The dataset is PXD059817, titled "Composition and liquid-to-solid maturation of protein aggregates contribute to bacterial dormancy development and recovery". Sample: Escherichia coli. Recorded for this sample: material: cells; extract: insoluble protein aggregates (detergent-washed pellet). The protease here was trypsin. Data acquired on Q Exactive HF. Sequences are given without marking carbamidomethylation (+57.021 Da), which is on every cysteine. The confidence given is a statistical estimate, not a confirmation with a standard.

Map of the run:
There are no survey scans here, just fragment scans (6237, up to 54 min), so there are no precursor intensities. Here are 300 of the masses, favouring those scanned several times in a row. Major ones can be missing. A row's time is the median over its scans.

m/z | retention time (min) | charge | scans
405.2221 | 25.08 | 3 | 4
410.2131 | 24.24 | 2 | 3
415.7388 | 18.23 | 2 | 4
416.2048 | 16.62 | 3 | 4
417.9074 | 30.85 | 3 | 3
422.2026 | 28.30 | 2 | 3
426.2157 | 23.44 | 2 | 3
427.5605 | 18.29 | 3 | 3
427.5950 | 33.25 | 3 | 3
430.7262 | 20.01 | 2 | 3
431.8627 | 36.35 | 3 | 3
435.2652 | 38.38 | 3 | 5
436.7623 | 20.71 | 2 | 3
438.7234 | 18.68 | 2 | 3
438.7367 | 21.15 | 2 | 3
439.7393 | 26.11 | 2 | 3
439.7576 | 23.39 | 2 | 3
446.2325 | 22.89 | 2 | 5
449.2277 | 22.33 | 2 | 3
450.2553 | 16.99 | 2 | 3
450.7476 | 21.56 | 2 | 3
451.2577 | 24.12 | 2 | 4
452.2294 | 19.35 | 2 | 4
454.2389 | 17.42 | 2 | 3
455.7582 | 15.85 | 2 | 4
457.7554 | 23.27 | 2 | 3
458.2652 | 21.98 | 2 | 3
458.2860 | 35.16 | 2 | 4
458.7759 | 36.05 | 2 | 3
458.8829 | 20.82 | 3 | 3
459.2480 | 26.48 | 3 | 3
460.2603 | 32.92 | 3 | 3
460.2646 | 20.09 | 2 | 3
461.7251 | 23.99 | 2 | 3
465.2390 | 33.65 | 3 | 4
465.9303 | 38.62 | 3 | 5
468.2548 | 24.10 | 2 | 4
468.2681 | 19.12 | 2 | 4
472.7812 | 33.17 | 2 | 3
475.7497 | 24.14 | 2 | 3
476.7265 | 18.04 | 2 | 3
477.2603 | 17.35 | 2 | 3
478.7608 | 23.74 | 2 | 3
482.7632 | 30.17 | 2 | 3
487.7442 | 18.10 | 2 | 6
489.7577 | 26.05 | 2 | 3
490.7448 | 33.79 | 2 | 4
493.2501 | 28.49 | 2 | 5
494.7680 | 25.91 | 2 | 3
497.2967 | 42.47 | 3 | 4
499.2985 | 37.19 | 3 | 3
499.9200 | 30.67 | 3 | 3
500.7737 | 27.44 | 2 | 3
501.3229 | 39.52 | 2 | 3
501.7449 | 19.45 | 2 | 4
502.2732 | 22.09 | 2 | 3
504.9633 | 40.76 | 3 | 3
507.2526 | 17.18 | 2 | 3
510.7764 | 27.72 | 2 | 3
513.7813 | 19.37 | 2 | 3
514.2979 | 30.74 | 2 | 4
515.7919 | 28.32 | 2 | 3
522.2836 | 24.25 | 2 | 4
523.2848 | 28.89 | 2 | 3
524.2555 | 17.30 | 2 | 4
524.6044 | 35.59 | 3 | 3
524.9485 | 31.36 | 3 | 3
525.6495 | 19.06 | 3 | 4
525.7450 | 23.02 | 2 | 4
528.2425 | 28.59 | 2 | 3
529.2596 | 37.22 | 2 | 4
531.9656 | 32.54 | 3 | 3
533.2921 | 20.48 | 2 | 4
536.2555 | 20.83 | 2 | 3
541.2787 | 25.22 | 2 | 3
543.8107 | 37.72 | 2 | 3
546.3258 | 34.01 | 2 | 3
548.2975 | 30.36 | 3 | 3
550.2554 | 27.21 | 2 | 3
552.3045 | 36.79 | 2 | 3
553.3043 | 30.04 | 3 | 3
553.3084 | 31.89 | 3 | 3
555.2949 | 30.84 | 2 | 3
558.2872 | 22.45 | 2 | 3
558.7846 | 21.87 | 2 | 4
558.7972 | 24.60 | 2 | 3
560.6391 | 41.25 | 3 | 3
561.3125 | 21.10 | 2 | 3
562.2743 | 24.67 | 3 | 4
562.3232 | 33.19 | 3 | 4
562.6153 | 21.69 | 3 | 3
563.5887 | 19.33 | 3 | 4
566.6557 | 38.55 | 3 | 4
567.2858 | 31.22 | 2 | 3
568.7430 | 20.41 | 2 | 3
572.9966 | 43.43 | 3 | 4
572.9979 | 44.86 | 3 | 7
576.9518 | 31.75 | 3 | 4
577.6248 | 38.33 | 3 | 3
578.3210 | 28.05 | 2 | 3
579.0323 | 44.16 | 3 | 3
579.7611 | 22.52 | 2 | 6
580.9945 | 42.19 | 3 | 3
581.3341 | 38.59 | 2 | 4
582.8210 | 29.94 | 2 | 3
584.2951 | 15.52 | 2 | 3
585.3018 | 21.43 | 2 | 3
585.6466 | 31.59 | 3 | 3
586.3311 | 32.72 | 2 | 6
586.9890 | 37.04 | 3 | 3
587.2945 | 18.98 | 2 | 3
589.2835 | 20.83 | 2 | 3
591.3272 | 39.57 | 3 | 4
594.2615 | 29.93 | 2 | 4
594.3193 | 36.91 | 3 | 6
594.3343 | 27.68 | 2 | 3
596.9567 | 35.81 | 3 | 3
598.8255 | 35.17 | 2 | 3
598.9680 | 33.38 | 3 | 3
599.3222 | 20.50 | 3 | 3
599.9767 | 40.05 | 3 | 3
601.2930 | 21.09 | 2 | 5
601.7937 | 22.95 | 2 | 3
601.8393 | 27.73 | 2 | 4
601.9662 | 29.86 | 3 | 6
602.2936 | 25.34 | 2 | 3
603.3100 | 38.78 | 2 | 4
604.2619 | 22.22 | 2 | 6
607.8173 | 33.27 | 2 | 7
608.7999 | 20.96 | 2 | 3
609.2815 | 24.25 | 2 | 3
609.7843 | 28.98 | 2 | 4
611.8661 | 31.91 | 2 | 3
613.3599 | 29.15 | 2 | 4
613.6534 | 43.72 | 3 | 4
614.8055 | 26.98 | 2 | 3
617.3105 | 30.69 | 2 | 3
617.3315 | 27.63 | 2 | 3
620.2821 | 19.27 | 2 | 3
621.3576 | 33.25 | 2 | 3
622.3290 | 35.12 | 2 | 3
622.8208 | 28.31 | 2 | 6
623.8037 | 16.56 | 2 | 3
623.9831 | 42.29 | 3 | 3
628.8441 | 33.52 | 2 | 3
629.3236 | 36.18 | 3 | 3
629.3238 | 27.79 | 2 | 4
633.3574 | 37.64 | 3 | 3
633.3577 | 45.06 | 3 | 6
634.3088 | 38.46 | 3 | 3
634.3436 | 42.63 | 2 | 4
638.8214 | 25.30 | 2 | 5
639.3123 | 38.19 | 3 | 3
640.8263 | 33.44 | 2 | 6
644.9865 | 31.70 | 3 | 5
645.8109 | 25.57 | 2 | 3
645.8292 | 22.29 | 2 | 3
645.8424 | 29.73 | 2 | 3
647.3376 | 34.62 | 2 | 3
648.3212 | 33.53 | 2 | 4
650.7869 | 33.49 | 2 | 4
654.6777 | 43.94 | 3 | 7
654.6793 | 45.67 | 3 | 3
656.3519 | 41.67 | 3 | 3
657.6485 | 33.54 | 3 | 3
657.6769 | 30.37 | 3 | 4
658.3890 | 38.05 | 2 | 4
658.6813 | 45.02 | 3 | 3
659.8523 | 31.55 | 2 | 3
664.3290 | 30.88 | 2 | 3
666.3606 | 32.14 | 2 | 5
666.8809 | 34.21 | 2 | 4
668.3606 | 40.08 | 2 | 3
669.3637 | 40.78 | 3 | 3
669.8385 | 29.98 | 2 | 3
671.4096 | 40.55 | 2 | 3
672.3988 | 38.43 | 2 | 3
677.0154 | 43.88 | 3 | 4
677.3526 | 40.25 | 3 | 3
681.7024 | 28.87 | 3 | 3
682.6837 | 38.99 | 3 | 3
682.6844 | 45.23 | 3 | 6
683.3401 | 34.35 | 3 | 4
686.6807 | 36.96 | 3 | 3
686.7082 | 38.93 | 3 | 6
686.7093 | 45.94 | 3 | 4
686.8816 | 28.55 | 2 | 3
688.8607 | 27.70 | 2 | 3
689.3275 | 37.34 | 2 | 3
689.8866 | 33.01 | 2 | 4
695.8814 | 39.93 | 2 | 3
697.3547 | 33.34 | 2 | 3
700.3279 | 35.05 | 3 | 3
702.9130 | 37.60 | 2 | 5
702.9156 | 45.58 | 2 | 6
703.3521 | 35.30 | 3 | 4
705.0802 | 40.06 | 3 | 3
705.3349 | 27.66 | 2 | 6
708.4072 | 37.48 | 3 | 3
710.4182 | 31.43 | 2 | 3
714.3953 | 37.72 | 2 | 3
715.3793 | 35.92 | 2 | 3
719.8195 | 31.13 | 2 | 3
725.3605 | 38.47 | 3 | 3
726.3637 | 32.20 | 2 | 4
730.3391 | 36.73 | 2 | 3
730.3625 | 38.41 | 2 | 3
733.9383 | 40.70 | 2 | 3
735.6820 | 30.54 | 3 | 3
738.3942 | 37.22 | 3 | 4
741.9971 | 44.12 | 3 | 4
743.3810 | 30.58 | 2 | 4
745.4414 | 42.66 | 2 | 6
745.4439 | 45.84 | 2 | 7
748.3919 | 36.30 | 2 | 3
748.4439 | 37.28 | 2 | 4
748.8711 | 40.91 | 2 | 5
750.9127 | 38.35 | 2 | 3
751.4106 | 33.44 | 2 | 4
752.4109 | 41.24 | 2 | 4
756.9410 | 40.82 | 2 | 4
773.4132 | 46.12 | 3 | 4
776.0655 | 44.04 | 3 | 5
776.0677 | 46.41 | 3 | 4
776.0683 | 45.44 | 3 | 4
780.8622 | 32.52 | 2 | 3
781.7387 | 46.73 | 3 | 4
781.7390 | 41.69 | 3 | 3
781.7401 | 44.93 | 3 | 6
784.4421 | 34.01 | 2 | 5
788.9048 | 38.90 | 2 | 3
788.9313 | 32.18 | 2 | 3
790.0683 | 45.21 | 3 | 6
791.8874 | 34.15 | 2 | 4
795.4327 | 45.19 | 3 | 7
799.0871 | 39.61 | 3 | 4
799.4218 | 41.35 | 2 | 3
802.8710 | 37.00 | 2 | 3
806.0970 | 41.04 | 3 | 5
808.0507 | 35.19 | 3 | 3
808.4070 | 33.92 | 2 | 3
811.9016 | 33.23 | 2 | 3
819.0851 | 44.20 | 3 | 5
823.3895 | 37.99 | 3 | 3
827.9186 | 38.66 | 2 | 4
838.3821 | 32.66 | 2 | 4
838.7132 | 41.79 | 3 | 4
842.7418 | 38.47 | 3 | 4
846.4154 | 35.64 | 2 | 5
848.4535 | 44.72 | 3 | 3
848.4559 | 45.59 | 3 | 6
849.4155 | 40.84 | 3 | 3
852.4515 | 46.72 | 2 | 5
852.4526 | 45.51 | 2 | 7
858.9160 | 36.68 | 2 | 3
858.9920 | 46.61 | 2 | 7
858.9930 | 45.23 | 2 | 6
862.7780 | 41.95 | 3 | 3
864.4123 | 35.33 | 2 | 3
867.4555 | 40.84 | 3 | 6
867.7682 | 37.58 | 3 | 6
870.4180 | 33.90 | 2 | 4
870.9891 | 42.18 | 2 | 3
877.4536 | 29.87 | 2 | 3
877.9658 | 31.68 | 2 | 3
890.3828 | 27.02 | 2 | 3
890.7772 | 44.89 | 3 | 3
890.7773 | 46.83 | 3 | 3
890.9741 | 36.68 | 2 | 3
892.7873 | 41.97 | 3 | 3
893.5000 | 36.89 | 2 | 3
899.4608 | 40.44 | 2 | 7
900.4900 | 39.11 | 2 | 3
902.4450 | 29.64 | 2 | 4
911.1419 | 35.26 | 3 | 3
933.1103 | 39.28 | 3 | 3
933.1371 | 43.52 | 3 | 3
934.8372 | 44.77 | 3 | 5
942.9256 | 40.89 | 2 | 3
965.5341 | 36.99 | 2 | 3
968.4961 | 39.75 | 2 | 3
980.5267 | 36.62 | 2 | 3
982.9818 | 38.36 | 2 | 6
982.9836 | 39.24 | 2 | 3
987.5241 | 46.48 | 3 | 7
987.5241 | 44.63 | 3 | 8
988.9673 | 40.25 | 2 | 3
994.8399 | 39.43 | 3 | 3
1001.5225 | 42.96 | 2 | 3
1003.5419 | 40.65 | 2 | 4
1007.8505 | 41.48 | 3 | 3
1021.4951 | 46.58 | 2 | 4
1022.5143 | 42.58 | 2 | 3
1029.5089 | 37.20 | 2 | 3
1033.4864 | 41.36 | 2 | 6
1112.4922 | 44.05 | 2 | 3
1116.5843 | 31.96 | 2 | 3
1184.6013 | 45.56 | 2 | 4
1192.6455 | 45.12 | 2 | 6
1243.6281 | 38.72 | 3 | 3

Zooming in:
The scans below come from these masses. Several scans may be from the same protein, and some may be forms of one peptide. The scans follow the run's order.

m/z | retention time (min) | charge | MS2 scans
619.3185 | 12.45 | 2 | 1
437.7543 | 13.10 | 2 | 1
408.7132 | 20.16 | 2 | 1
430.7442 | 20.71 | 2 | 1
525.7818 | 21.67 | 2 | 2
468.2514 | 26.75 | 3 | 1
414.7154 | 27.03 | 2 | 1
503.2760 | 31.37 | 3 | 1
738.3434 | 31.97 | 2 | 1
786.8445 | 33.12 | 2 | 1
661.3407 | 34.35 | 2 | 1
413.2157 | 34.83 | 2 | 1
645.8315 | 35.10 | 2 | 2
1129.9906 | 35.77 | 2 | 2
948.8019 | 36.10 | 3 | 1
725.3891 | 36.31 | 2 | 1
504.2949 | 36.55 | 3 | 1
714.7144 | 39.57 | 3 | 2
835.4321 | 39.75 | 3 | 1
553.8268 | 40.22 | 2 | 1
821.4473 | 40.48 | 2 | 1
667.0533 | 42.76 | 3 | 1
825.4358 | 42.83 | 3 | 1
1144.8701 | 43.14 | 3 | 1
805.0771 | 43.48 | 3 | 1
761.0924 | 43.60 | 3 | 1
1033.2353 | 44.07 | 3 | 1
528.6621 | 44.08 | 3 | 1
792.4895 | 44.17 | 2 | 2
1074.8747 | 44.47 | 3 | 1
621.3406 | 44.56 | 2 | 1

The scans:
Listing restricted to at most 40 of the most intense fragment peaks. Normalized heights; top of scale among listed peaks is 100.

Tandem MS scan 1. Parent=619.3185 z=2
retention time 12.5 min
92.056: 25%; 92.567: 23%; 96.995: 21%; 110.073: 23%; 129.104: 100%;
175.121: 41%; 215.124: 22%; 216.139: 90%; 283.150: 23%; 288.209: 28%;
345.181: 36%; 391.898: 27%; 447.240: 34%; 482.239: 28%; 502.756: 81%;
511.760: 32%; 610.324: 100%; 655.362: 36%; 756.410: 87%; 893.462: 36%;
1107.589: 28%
Peptide call: SKEHTTEHLR (confidence 99%)
Peak identities: y1 175.12; y2 288.21; y5 655.36; y6 756.41; y7 893.46; y7++ 447.24; y8++ 511.76; b2 216.14; b3 345.18; b4 482.24; y8-H2O++ 502.76; parent-H2O++ 610.32; immonium H 110.07

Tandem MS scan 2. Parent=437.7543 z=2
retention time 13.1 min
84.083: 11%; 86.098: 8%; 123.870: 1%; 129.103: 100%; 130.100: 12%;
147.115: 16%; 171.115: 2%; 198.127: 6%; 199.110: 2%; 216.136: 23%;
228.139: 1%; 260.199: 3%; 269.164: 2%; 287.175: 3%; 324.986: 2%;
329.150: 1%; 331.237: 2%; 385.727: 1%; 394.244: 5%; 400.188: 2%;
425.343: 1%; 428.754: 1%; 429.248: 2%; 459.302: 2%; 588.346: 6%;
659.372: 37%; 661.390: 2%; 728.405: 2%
Peptide call: SKAEQALK (confidence 99%)
Peak identities: y1 147.12; y2 260.20; y3 331.24; y4 459.30; y5 588.35; y6 659.37; y7++ 394.24; b2 216.14; b3 287.18; b7 728.41; y1-H2O 129.10; y7-NH3++ 385.73; b2-H2O 198.13; b2-NH3 199.11; b3-H2O 269.16; parent-H2O++ 428.75; parent-NH3++ 429.25; AEQ internal 329.15; AEQA internal 400.19; immonium K-NH3 84.08; immonium L/I 86.10

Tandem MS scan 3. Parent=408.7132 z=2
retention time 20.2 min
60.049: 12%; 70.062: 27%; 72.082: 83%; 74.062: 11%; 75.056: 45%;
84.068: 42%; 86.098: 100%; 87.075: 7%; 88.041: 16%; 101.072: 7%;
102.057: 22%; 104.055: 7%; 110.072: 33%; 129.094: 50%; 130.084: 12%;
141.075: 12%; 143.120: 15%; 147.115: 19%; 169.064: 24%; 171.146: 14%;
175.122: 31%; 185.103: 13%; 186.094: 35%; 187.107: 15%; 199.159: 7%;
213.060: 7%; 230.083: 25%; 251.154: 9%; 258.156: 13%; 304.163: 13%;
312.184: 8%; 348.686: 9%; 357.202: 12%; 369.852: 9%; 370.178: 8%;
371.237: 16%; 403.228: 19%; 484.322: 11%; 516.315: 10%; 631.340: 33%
Peptide call: GQDLVER (confidence 99%)
Peak identities: y1 175.12; y2 304.16; y3 403.23; y4 516.32; y5 631.34; b2-NH3 169.06; immonium V 72.08; immonium L/I 86.10; immonium D 88.04; immonium Q 101.07; immonium E 102.06

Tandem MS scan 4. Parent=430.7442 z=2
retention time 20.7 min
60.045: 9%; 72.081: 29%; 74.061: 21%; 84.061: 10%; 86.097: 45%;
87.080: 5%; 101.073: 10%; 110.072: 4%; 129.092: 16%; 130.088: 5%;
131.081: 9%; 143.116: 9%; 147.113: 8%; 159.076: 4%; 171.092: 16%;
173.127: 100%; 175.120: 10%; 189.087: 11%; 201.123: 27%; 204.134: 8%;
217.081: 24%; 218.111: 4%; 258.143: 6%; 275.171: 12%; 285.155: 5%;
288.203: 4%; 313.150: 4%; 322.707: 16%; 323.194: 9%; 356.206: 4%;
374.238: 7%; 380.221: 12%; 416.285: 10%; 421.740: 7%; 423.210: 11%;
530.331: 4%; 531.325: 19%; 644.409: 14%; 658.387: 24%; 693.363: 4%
Peptide call: TDIDKIR (confidence 98%)
Peak identities: y1 175.12; y2 288.20; y4 531.33; y5 644.41; y5++ 322.71; y6++ 380.22; b2 217.08; a1 74.06; a2 189.09; parent-H2O++ 421.74; immonium L/I 86.10

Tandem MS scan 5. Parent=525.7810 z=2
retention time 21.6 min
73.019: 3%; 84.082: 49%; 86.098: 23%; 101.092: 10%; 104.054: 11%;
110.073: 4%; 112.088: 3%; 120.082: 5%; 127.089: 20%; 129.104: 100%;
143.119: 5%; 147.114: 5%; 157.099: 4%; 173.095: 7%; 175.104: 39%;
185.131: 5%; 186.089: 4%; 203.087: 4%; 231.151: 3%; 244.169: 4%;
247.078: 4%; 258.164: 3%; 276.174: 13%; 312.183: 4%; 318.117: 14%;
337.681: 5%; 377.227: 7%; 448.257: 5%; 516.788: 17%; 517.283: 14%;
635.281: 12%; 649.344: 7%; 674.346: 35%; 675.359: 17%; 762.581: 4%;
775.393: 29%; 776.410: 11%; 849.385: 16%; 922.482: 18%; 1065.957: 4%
Peptide call: KFTPESVSR (confidence 90%)
Peak identities: y4 448.26; y6 674.35; y6++ 337.68; y7 775.39; y8 922.48; b2 276.17; b3 377.23; b2-H2O 258.16; parent-H2O++ 516.79; immonium K-NH3 84.08; immonium R-NH3 112.09; immonium F 120.08

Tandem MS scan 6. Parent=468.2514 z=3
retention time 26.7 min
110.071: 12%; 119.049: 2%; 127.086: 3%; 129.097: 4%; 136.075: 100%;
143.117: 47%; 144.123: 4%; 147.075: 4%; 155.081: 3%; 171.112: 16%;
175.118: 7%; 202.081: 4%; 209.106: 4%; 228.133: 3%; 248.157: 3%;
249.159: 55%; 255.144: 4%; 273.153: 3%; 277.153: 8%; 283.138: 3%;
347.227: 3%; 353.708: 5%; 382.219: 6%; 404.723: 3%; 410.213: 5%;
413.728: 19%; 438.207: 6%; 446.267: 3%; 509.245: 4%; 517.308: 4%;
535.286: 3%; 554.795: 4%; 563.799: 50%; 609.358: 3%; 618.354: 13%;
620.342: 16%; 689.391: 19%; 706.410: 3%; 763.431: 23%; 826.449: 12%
Peptide call: YLGGSVHATAGTLR (confidence 99%)
Peak identities: y1 175.12; y4 446.27; y5 517.31; y6 618.35; y7 689.39; y8 826.45; y8++ 413.73; y11++ 535.29; y12++ 563.80; y13++ 620.34; b2 277.15; y8-H2O++ 404.72; y12-H2O++ 554.80; a2 249.16; GGS internal 202.08; immonium H 110.07; immonium Y 136.08
Probable co-eluting peptide: AVGPYVVTK, 2+, precursor 467.27. Ions: b2 171.11; b3 228.13; y2 248.16; y3 347.23; y5 609.36; y6 706.41; y7 763.43

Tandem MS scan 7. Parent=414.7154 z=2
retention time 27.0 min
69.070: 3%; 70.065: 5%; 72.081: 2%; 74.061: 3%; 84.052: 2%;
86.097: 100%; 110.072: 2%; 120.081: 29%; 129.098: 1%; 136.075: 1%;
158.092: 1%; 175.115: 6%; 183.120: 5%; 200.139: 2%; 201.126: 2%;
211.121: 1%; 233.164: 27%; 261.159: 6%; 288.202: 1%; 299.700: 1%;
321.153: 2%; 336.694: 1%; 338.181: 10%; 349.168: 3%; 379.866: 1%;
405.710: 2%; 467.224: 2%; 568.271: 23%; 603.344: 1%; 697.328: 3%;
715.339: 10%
Peptide call: no reliable match

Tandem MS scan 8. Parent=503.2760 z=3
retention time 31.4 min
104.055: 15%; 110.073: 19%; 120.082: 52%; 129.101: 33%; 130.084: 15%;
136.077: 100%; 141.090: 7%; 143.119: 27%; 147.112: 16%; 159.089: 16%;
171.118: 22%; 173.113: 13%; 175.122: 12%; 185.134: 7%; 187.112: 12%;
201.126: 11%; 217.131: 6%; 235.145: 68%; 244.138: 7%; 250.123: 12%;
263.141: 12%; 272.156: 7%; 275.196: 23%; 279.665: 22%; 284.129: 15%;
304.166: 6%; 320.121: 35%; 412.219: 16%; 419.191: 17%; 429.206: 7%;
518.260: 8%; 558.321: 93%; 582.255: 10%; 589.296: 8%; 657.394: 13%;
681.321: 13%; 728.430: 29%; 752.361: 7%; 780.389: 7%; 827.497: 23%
Peptide call: YVDGFVVAVPADKK (confidence 99%)
Peak identities: y1 147.11; y5 558.32; y5++ 279.67; y6 657.39; y7 728.43; y8 827.50; b2 263.14; b5 582.26; b6 681.32; b7 780.39; y1-H2O 129.10; y1-NH3 130.08; a2 235.15; GFV internal 304.17; DGF internal 320.12; PADK internal 412.22; VDGF internal 419.19; immonium F 120.08; immonium Y 136.08

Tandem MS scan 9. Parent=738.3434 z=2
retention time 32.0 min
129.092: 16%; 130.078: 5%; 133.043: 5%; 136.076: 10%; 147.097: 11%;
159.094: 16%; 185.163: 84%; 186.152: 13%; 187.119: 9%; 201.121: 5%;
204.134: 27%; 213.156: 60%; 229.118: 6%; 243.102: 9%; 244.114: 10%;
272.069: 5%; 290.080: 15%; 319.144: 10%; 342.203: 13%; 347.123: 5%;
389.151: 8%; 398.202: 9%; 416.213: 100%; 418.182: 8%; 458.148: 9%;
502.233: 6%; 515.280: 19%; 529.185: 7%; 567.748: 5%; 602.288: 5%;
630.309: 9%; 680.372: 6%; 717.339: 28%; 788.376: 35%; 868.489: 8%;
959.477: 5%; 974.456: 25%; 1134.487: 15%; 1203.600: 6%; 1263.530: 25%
Peptide call: IVECWASDVPDGK (confidence 99%)
Peak identities: y2 204.13; y4 416.21; y5 515.28; y6 630.31; y7 717.34; y8 788.38; y9 974.46; y10 1134.49; y10++ 567.75; y11 1263.53; b2 213.16; b3 342.20; b4 502.23; y4-H2O 398.20; a2 185.16; VE-CO internal 201.12; VE internal 229.12; EC-H2O internal 272.07; EC internal 290.08; VEC internal 389.15; immonium C(cam) 133.04

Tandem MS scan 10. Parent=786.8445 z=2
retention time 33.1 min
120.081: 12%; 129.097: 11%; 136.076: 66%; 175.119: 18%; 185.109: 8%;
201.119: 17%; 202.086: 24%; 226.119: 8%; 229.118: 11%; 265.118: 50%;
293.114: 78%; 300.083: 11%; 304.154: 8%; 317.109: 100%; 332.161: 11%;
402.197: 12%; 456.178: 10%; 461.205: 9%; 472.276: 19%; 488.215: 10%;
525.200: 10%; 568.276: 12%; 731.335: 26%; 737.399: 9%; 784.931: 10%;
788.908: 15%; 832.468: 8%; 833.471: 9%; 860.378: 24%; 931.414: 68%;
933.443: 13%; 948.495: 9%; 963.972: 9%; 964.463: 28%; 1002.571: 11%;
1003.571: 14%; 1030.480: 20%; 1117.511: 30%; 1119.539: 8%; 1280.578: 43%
Peptide call: YEYSVAEYYTER (confidence 99%)
Peak identities: y1 175.12; y4 568.28; y5 731.34; y6 860.38; y7 931.41; y8 1030.48; y9 1117.51; y10 1280.58; b2 293.11; b3 456.18; b4-H2O 525.20; a2 265.12; immonium Y 136.08

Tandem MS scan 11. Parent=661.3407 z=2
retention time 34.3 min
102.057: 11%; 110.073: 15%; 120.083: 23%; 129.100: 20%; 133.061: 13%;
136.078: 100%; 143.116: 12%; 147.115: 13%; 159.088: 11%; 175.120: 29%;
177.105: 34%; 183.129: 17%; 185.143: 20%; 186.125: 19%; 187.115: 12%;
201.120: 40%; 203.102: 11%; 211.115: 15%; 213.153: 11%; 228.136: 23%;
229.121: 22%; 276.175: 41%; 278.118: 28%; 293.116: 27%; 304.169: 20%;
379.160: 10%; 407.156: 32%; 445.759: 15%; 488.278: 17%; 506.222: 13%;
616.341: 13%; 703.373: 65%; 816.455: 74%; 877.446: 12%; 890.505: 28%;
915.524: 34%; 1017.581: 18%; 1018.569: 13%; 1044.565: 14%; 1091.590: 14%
Peptide call: GGYEVLSQALER (confidence 99%)
Peak identities: y1 175.12; y4 488.28; y5 616.34; y6 703.37; y7 816.46; y8 915.52; y9 1044.57; b4 407.16; b5 506.22; a4 379.16; immonium Y 136.08

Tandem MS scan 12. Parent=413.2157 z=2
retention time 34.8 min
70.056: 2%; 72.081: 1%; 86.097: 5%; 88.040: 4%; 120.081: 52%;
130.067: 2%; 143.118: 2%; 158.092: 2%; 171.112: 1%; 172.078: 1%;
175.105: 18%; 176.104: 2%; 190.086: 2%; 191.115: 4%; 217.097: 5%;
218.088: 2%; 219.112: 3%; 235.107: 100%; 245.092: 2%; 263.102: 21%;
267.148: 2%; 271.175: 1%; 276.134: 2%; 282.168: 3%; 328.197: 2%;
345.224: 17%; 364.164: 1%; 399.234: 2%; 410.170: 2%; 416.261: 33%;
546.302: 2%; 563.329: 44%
Peptide call: DFFAGIR (confidence 95%)
Peak identities: y3 345.22; y4 416.26; y5 563.33; y5++ 282.17; b2 263.10; b3 410.17; y1-NH3 158.09; y2-NH3 271.18; y3-NH3 328.20; y4-NH3 399.23; y5-NH3 546.30; b2-H2O 245.09; a1 88.04; a2 235.11; GI-CO internal 143.12; GI internal 171.11; FA internal 219.11; FAG internal 276.13; immonium L/I 86.10; immonium F 120.08

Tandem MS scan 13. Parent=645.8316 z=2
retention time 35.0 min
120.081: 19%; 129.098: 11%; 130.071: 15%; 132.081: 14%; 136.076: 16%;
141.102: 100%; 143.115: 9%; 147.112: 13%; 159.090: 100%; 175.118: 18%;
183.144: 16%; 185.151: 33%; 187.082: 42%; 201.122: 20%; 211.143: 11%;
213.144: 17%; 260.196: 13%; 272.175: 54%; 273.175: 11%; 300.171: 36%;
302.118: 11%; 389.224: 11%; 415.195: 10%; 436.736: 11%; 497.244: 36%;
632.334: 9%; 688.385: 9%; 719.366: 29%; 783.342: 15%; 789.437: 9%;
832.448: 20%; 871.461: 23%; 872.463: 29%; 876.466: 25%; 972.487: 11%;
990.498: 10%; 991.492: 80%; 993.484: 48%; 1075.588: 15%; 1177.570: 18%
Peptide call: IWDSTDALELK (confidence 99%)
Peak identities: y1 147.11; y2 260.20; y6 688.39; y7 789.44; y8 876.47; y9 991.49; y10 1177.57; b2 300.17; b3 415.20; a2 272.18; immonium W 159.09

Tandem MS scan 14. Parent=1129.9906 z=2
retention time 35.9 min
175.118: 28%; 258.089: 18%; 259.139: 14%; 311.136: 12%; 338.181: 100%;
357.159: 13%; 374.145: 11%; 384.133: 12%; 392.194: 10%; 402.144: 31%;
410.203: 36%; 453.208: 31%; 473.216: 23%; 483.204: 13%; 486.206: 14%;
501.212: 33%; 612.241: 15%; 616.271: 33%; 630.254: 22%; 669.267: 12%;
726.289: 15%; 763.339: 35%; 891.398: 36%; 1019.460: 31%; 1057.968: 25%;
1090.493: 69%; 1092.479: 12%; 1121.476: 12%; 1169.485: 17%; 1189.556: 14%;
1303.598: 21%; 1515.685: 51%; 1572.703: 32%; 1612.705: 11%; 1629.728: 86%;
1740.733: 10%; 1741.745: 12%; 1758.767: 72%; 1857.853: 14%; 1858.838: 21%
Peptide call: SGPCVEGGPDNVAQQFYDYR (confidence 99%)
Peak identities: y1 175.12; y2 338.18; y3 453.21; y4 616.27; y5 763.34; y6 891.40; y7 1019.46; y8 1090.49; y9 1189.56; y10 1303.60; y12 1515.69; y13 1572.70; y14 1629.73; y15 1758.77; y18++ 1057.97; b4 402.14; b5 501.21; b6 630.25; b12 1169.49; y14-NH3 1612.71; y15-NH3 1741.75; b4-H2O 384.13; b5-H2O 483.20; b6-H2O 612.24; b7-H2O 669.27; b8-H2O 726.29; a4 374.15; a5 473.22; parent-NH3++ 1121.48; PC internal 258.09; FY internal 311.14; PCV internal 357.16

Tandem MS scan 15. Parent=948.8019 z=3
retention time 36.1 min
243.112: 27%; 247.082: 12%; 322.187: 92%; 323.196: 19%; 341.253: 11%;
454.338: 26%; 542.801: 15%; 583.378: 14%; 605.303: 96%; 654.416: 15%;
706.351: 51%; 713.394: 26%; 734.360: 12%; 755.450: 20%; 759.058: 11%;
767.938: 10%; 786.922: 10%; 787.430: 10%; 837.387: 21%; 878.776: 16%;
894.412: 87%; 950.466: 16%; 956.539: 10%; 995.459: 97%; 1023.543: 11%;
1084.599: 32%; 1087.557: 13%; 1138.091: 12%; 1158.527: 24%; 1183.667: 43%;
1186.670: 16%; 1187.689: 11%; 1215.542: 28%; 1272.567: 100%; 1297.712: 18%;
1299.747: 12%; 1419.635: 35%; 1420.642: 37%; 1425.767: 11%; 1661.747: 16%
Peptide call: KVLIEATSNQVNQFGGYTGMTPADFR (confidence 99%)
Peak identities: y2 322.19; y5 605.30; y6 706.35; y7 837.39; y8 894.41; y9 995.46; y10 1158.53; y11 1215.54; y12 1272.57; y13 1419.64; y15 1661.75; b3 341.25; b4 454.34; b5 583.38; b6 654.42; b9 956.54; b10 1084.60; b10++ 542.80; b11 1183.67; b12 1297.71; b13 1425.77; b13++ 713.39; b14++ 786.92; b14++ isotope 787.43; y13 isotope 1420.64

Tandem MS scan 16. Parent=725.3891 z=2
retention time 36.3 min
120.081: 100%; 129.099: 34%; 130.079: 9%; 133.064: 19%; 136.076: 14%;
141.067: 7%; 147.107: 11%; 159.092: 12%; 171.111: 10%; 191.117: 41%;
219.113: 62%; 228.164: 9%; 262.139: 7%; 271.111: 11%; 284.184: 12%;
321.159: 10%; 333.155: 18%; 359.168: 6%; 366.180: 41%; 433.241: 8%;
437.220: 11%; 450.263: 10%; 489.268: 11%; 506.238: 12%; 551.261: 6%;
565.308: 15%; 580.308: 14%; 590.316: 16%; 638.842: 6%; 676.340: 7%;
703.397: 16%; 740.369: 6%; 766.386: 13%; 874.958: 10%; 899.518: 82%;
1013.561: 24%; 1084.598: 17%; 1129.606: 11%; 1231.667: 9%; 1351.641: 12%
Peptide call: AFFANPVLTGAVDK (confidence 99%)
Peak identities: y2 262.14; y5 489.27; y6 590.32; y7 703.40; y9 899.52; y9++ 450.26; y10 1013.56; y11 1084.60; y12 1231.67; b2 219.11; b3 366.18; b4 437.22; b5 551.26; a2 191.12; AV internal 171.11; FAN internal 333.16; immonium F 120.08

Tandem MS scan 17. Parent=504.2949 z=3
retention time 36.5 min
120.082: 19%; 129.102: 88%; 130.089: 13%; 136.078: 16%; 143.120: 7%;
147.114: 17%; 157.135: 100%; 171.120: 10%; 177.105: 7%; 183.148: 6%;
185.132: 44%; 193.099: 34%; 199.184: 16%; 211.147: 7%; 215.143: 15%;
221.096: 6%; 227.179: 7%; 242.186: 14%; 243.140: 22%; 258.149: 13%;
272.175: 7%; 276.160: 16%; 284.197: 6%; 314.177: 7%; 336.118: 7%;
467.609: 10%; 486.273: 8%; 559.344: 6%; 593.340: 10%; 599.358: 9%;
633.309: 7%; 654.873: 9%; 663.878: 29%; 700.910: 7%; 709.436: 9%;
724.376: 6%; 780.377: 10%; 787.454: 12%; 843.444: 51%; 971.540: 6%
Peptide call: ALELLKPLLEDEK (confidence 99%)
Peak identities: y1 147.11; y5 633.31; y7 843.44; y8 971.54; y8++ 486.27; y10++ 599.36; y11++ 663.88; y1-H2O 129.10; y1-NH3 130.09; y11-H2O++ 654.87; a2 157.14; LK internal 242.19

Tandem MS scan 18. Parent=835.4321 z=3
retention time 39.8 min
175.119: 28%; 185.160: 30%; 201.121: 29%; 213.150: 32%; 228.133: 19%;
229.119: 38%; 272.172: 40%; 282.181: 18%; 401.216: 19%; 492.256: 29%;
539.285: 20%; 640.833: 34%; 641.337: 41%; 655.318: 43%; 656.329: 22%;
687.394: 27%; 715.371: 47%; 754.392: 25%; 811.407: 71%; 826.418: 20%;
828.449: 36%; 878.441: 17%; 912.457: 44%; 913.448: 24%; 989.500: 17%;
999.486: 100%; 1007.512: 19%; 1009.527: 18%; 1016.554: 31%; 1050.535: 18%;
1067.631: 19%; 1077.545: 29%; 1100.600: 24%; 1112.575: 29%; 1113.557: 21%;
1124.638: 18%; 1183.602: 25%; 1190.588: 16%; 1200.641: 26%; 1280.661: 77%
Peptide call: LVAANSYTSVAFPAISTGVYGYPR (confidence 99%)
Peak identities: y1 175.12; y2 272.17; y4 492.26; y5 655.32; y6 754.39; y7 811.41; y8 912.46; y9 999.49; y10 1112.58; y11 1183.60; y12 1280.66; y12++ 640.83; b11 1077.55; b6-NH3 539.29; b10-NH3 989.50; PAI internal 282.18; y12++ isotope 641.34

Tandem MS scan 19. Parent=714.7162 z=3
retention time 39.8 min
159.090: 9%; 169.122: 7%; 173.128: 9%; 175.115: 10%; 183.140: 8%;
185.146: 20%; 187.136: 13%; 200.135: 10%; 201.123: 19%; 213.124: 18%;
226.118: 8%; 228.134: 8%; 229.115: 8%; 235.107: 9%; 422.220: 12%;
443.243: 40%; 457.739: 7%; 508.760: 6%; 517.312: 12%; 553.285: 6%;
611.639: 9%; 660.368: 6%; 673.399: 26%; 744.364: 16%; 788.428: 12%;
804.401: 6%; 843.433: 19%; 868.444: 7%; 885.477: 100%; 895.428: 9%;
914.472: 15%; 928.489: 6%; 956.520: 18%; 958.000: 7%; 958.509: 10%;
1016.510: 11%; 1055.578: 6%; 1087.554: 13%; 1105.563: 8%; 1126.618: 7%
Peptide call: VLPQGFGSGLVAMPDGVLQTR (confidence 90%)
Peak identities: y4 517.31; y6 673.40; y7 788.43; y8 885.48; y8++ 443.24; y9 1016.51; y9++ 508.76; y10 1087.55; b9 843.43; b10 956.52; b11 1055.58; b12 1126.62; y8-NH3 868.44; PQ internal 226.12

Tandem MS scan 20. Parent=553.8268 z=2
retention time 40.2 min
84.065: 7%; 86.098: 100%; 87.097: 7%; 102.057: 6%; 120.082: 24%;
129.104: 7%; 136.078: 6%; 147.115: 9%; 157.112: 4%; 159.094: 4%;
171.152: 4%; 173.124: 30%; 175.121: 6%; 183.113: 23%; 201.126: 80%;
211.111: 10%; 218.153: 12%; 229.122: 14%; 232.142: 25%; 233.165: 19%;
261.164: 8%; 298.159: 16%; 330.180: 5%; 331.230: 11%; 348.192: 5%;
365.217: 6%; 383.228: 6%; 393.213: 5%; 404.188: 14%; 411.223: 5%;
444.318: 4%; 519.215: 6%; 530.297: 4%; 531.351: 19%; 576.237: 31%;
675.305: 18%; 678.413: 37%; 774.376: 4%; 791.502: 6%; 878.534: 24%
Peptide call: EVSLFSILAK (confidence 99%)
Peak identities: y1 147.12; y2 218.15; y3 331.23; y4 444.32; y5 531.35; y6 678.41; y7 791.50; y8 878.53; b2 229.12; b2-H2O 211.11; b4-H2O 411.22; a1 102.06; a2 201.13; SLF-H2O internal 330.18; SLF internal 348.19; immonium L/I 86.10; immonium F 120.08

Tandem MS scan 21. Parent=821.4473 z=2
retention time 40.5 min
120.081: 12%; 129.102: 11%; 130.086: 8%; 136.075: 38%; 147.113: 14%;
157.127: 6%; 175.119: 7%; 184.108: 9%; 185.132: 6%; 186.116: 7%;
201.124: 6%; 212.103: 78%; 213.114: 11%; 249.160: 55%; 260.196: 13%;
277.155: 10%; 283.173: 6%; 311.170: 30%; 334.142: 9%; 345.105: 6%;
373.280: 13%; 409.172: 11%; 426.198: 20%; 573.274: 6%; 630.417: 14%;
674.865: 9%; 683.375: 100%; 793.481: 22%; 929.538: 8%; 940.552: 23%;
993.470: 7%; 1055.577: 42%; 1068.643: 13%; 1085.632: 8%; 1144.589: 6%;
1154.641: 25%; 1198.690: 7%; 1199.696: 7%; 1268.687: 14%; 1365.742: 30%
Peptide call: LYPNVDFYSGIILK (confidence 99%)
Peak identities: y1 147.11; y2 260.20; y3 373.28; y6 630.42; y7 793.48; y8 940.55; y9 1055.58; y10 1154.64; y11 1268.69; y12 1365.74; y12++ 683.38; b2 277.16; y1-H2O 129.10; y1-NH3 130.09; y12-NH3++ 674.87; a2 249.16; PN-CO internal 184.11; PN internal 212.10; PNV internal 311.17; PNVD internal 426.20; immonium F 120.08; immonium Y 136.08

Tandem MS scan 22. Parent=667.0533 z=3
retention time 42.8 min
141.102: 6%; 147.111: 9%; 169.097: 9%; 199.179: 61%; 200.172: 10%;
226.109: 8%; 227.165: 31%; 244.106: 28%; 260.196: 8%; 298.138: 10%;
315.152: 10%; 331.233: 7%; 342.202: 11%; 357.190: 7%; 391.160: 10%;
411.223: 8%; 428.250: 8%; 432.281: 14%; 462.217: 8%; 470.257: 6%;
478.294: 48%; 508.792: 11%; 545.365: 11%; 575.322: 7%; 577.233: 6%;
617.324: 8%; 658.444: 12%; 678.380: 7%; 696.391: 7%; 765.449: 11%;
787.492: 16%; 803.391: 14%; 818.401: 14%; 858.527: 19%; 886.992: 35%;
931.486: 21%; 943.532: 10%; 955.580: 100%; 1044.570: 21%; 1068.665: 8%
Peptide call: LLDQFADKIPAELLTALK (confidence 99%)
Peak identities: y1 147.11; y2 260.20; y3 331.23; y4 432.28; y5 545.37; y6 658.44; y7 787.49; y8 858.53; y9 955.58; y9++ 478.29; y10 1068.67; y14++ 765.45; y16++ 886.99; y17++ 943.53; b3 342.20; b4 470.26; b5 617.32; b7 803.39; b8 931.49; b9 1044.57; a2 199.18; PA-CO internal 141.10; PA internal 169.10; PAE internal 298.14; DQF internal 391.16; IPAE internal 411.22; ADKI internal 428.25

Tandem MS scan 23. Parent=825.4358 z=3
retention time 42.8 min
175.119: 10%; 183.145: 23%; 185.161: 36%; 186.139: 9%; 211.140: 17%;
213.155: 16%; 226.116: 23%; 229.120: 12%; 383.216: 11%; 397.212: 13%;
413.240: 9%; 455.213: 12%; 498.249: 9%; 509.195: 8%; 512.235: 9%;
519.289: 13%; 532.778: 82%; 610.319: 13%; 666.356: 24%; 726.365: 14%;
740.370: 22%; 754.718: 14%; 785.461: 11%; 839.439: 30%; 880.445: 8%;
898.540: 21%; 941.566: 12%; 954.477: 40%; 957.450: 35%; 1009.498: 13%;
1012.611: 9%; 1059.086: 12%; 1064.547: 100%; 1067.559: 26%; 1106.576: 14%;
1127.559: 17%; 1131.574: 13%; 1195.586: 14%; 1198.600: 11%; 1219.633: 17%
Peptide call: IVPLADDTILDLMPQVEIDAHR (confidence 90%)
Peak identities: y1 175.12; y3 383.22; y4 498.25; y6 740.37; y7 839.44; y9 1064.55; y9++ 532.78; y10 1195.59; y20++ 1131.57; y20+++ 754.72; PLADD internal 512.24

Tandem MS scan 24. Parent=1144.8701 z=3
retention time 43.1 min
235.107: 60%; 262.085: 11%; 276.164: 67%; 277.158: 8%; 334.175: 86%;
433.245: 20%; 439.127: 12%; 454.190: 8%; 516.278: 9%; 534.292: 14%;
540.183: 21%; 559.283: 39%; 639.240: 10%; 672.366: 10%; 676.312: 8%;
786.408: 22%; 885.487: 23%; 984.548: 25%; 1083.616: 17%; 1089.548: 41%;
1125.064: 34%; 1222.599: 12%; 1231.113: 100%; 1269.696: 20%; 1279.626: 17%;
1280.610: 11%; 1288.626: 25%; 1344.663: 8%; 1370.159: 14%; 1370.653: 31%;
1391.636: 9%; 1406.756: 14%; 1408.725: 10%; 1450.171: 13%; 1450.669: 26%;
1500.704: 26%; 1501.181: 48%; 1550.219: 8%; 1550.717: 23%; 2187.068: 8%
Peptide call: SFVVTCYDPDAPTGSGWWHWVVVNLPADTR (confidence 99%)
Peak identities: y2 276.16; y5 559.28; y6 672.37; y7 786.41; y8 885.49; y9 984.55; y10 1083.62; y11 1269.70; y12 1406.76; y19++ 1089.55; y20++ 1125.06; y22++ 1231.11; y23++ 1288.63; y24++ 1370.16; y25++ 1450.17; y26++ 1500.70; y27++ 1550.22; b2 235.11; b3 334.18; b4 433.25; b5 534.29; y22-NH3++ 1222.60; y23-H2O++ 1279.63; b5-H2O 516.28; b6-H2O 676.31; TC internal 262.09; CYD internal 439.13; y24++ isotope 1370.65; y25++ isotope 1450.67; y27++ isotope 1550.72

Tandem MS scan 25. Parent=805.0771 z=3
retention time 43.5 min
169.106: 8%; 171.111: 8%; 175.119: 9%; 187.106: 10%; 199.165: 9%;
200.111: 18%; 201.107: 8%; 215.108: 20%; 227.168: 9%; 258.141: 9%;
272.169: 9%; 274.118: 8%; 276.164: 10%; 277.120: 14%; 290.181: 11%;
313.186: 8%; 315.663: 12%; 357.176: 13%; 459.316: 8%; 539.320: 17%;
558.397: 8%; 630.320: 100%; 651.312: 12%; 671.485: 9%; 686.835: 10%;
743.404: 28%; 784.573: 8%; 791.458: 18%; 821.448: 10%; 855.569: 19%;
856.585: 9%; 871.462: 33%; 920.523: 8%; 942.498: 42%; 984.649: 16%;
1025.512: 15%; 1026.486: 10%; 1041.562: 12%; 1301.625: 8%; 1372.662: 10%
Peptide call: LLAQICYYFEAVAQLPQETR (confidence 90%)
Peak identities: y1 175.12; y2 276.16; y5 630.32; y5++ 315.66; y6 743.40; y7 871.46; y8 942.50; y9 1041.56; b8 1025.51; b10 1301.63; b11 1372.66; AV internal 171.11; FE internal 277.12; LAQ internal 313.19

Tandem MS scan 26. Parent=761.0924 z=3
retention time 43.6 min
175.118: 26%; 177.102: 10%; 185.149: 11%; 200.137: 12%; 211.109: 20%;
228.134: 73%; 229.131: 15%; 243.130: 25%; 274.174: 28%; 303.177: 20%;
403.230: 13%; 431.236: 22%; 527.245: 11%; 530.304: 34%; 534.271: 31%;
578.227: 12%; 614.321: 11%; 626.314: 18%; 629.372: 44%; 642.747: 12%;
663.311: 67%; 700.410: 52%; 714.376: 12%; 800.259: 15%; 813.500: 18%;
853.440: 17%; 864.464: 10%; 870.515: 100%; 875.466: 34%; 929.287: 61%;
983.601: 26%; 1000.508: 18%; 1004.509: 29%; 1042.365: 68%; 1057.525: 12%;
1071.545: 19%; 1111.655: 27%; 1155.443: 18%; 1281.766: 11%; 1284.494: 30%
Peptide call: VQPGDSVAVFGLGAIGLAVVQGAR (confidence 99%)
Peak identities: y1 175.12; y3 303.18; y4 431.24; y5 530.30; y6 629.37; y7 700.41; y8 813.50; y9 870.52; y10 983.60; y12 1111.66; y14 1281.77; b2 228.13; b9 853.44; b10 1000.51; b11 1057.53; y2-NH3 229.13; b2-NH3 211.11; a2 200.14; PGDSVA internal 527.25

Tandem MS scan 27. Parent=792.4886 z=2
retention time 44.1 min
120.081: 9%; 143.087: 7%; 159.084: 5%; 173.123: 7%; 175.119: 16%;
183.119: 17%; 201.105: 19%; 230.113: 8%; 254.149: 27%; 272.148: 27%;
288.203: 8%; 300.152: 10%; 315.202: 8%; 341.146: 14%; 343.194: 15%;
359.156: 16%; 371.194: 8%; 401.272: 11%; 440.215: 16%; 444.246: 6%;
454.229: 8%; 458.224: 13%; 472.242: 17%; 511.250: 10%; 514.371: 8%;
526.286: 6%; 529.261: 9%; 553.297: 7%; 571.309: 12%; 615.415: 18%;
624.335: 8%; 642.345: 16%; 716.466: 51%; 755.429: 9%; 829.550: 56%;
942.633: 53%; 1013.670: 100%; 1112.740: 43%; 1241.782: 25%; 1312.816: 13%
Peptide call: LSAAEVALITTLLLR (confidence 99%)
Peak identities: y1 175.12; y2 288.20; y4 514.37; y5 615.42; y6 716.47; y7 829.55; y8 942.63; y9 1013.67; y10 1112.74; y11 1241.78; y12 1312.82; b4 343.19; b5 472.24; b6 571.31; b7 642.35; b8 755.43; b3-H2O 254.15; b5-H2O 454.23; b6-H2O 553.30; b7-H2O 624.34; a4 315.20; a5 444.25; SAA internal 230.11; SAAE internal 359.16; AAEV internal 371.19

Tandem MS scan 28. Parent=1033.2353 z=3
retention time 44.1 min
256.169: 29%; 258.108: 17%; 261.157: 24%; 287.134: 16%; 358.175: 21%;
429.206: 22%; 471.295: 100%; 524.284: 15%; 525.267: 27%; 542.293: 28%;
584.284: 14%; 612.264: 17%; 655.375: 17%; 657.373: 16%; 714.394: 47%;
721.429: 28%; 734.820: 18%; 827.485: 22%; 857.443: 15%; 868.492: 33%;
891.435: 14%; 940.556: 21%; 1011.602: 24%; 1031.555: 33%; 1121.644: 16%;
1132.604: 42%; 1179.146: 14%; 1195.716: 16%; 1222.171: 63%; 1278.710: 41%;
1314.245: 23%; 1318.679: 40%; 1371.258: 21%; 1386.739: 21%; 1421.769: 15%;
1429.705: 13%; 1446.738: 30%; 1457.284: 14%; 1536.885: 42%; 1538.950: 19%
Peptide call: IAATNAISDIFAMGGKPIMAIAILGWPINK (confidence 99%)
Peak identities: y2 261.16; y4 471.30; y5 657.37; y6 714.39; y7 827.49; y8 940.56; y9 1011.60; y11 1195.72; y14 1536.89; y23++ 1222.17; y24++ 1278.71; y25++ 1314.25; y26++ 1371.26; y27++ 1421.77; y28++ 1457.28; b3 256.17; b6 542.29; b7 655.38; b9 857.44; b6-H2O 524.28; b6-NH3 525.27; ATN internal 287.13; AATN internal 358.18

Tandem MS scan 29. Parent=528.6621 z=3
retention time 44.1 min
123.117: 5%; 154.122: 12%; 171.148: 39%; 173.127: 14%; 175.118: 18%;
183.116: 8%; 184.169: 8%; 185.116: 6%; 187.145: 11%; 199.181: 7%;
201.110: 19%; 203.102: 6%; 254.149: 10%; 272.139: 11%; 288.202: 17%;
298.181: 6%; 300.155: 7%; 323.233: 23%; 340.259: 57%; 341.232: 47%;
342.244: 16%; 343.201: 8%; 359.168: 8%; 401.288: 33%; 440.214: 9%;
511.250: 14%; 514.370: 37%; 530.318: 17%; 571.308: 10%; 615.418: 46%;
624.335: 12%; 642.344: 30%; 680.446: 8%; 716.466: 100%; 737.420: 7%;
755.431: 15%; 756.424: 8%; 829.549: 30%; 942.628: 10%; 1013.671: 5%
Same neutral mass as scan 27, at another charge and at about the same time. Shared peaks include scan 27's y1, y2, y4, y5, y6, y7, y8 and y9.
Peptide call: LSAAEVALITTLLLR (confidence 99%)
Peak identities: y1 175.12; y2 288.20; y3 401.29; y4 514.37; y5 615.42; y6 716.47; y7 829.55; y8 942.63; y9 1013.67; b4 343.20; b6 571.31; b7 642.34; b8 755.43; b3-H2O 254.15; b7-H2O 624.34; b8-H2O 737.42; a2 173.13; TT internal 203.10; AEV internal 300.16; LLL internal 340.26

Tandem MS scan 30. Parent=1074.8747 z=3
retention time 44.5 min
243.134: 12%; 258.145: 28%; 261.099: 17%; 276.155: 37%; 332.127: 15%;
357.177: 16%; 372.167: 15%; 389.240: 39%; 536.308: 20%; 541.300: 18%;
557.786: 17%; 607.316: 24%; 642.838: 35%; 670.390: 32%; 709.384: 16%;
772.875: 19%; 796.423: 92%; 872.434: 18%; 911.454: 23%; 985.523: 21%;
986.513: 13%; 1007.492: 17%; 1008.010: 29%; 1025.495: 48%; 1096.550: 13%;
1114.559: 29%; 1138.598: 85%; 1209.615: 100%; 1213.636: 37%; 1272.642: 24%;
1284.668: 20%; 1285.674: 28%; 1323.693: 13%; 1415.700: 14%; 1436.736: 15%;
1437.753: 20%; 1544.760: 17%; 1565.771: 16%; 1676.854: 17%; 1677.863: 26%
Peptide call: ELGTKDDLLEVAMELENIALNDPYFIEK (confidence 99%)
Peak identities: y2 276.16; y3 389.24; y4 536.31; y6 796.42; y7 911.45; y8 1025.50; y10 1209.62; y12 1436.74; y13 1565.77; b2 243.13; b8 872.43; b9 985.52; b10 1114.56; b10++ 557.79; b11 1213.64; b11++ 607.32; b12 1284.67; b12++ 642.84; b13 1415.70; b14 1544.76; b14++ 772.88; b18++ 1007.49; y2-H2O 258.15; b10-H2O 1096.55; AME internal 332.13; LEN internal 357.18; b12 isotope 1285.67

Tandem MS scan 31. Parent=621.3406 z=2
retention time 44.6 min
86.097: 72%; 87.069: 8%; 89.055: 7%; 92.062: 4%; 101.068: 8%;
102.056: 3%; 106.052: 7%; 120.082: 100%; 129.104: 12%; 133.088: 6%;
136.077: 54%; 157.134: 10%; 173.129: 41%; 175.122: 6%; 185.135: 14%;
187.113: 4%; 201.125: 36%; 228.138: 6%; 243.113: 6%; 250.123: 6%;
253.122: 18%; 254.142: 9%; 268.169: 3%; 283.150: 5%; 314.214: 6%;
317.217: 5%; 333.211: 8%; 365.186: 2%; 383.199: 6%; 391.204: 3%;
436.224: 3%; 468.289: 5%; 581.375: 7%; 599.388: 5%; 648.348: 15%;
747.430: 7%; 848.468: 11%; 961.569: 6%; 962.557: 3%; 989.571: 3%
Peptide call: TVIATLLNYFS (confidence 90%)
Peak identities: y1 106.05; y2 253.12; b2 201.13; b3 314.21; b6 599.39; b9 989.57; b5-H2O 468.29; b6-H2O 581.38; a2 173.13; LN internal 228.14; LNY internal 391.20; immonium L/I 86.10; immonium F 120.08; immonium Y 136.08

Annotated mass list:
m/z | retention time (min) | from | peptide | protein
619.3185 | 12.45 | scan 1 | SKEHTTEHLR | yqjD
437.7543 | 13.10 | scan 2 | SKAEQALK | yqjD
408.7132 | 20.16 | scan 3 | GQDLVER | ydbK
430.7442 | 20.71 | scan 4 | TDIDKIR | lpdA
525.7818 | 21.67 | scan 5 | KFTPESVSR | rcsB
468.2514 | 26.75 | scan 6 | YLGGSVHATAGTLR | ybjP
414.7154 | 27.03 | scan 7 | no label | -
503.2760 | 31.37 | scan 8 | YVDGFVVAVPADKK | ybaA
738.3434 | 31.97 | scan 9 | IVECWASDVPDGK | ybaA
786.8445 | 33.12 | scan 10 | YEYSVAEYYTER | bamD
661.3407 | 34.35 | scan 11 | GGYEVLSQALER | queE
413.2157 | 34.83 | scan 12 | DFFAGIR | ybjQ
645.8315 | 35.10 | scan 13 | IWDSTDALELK | lpdA
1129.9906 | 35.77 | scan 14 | SGPCVEGGPDNVAQQFYDYR | ybjP
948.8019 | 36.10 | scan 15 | KVLIEATSNQVNQFGGYTGMTPADFR | gatZ
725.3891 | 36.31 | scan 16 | AFFANPVLTGAVDK | gpmI
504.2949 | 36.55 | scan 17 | ALELLKPLLEDEK | polA
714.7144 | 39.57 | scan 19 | VLPQGFGSGLVAMPDGVLQTR | ybhB
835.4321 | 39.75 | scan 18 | LVAANSYTSVAFPAISTGVYGYPR | ymdB
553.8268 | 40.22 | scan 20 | EVSLFSILAK | queE
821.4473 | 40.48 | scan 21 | LYPNVDFYSGIILK | gltA
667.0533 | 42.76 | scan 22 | LLDQFADKIPAELLTALK | ydbK
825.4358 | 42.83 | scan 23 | IVPLADDTILDLMPQVEIDAHR | ydbK
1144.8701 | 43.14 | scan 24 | SFVVTCYDPDAPTGSGWWHWVVVNLPADTR | ybhB
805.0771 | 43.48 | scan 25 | LLAQICYYFEAVAQLPQETR | thrC
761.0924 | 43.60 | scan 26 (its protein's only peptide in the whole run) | VQPGDSVAVFGLGAIGLAVVQGAR | frmA (rests on one peptide)
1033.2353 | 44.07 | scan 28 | IAATNAISDIFAMGGKPIMAIAILGWPINK | selD
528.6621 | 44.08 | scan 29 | LSAAEVALITTLLLR | yceH
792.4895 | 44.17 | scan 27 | LSAAEVALITTLLLR | yceH
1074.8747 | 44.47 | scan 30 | ELGTKDDLLEVAMELENIALNDPYFIEK | gltA
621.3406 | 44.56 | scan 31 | TVIATLLNYFS | wecE

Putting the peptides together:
- Scans 1 and 2: 2 peptides of Uncharacterized protein YqjD (yqjD, P64583). These scans cover residues 2-11 and 41-48 of its 101 residues.
- Scans 3, 22 and 23: 3 peptides of Probable pyruvate-flavodoxin oxidoreductase (ydbK, P52647). These scans cover residues 179-200, 594-600 and 900-917 of its 1174 residues.
- Scans 4 and 13: 2 peptides of Dihydrolipoyl dehydrogenase (lpdA, P0A9P2). These scans cover residues 81-87 and 162-172 of its 474 residues.
- Scans 6 and 14: 2 peptides of Uncharacterized lipoprotein YbjP (ybjP, P75818). These scans cover residues 33-52 and 152-165 of its 171 residues.
- Scans 8 and 9: 2 peptides of Uncharacterized protein YbaA (ybaA, P0AAQ8). These scans cover residues 3-16 and 38-50 of its 117 residues.
- Scans 11 and 20: 2 peptides of 7-carboxy-7-deazaguanine synthase (queE, P64555). These scans cover residues 51-60 and 143-154 of its 223 residues.
- Scans 19 and 24: 2 peptides of UPF0098 protein YbhB (ybhB, P12994). These scans cover residues 45-95 of its 158 residues.
- Scans 21 and 30: 2 peptides of Citrate synthase (gltA, P0ABH7). These scans cover residues 329-356 and 358-371 of its 427 residues.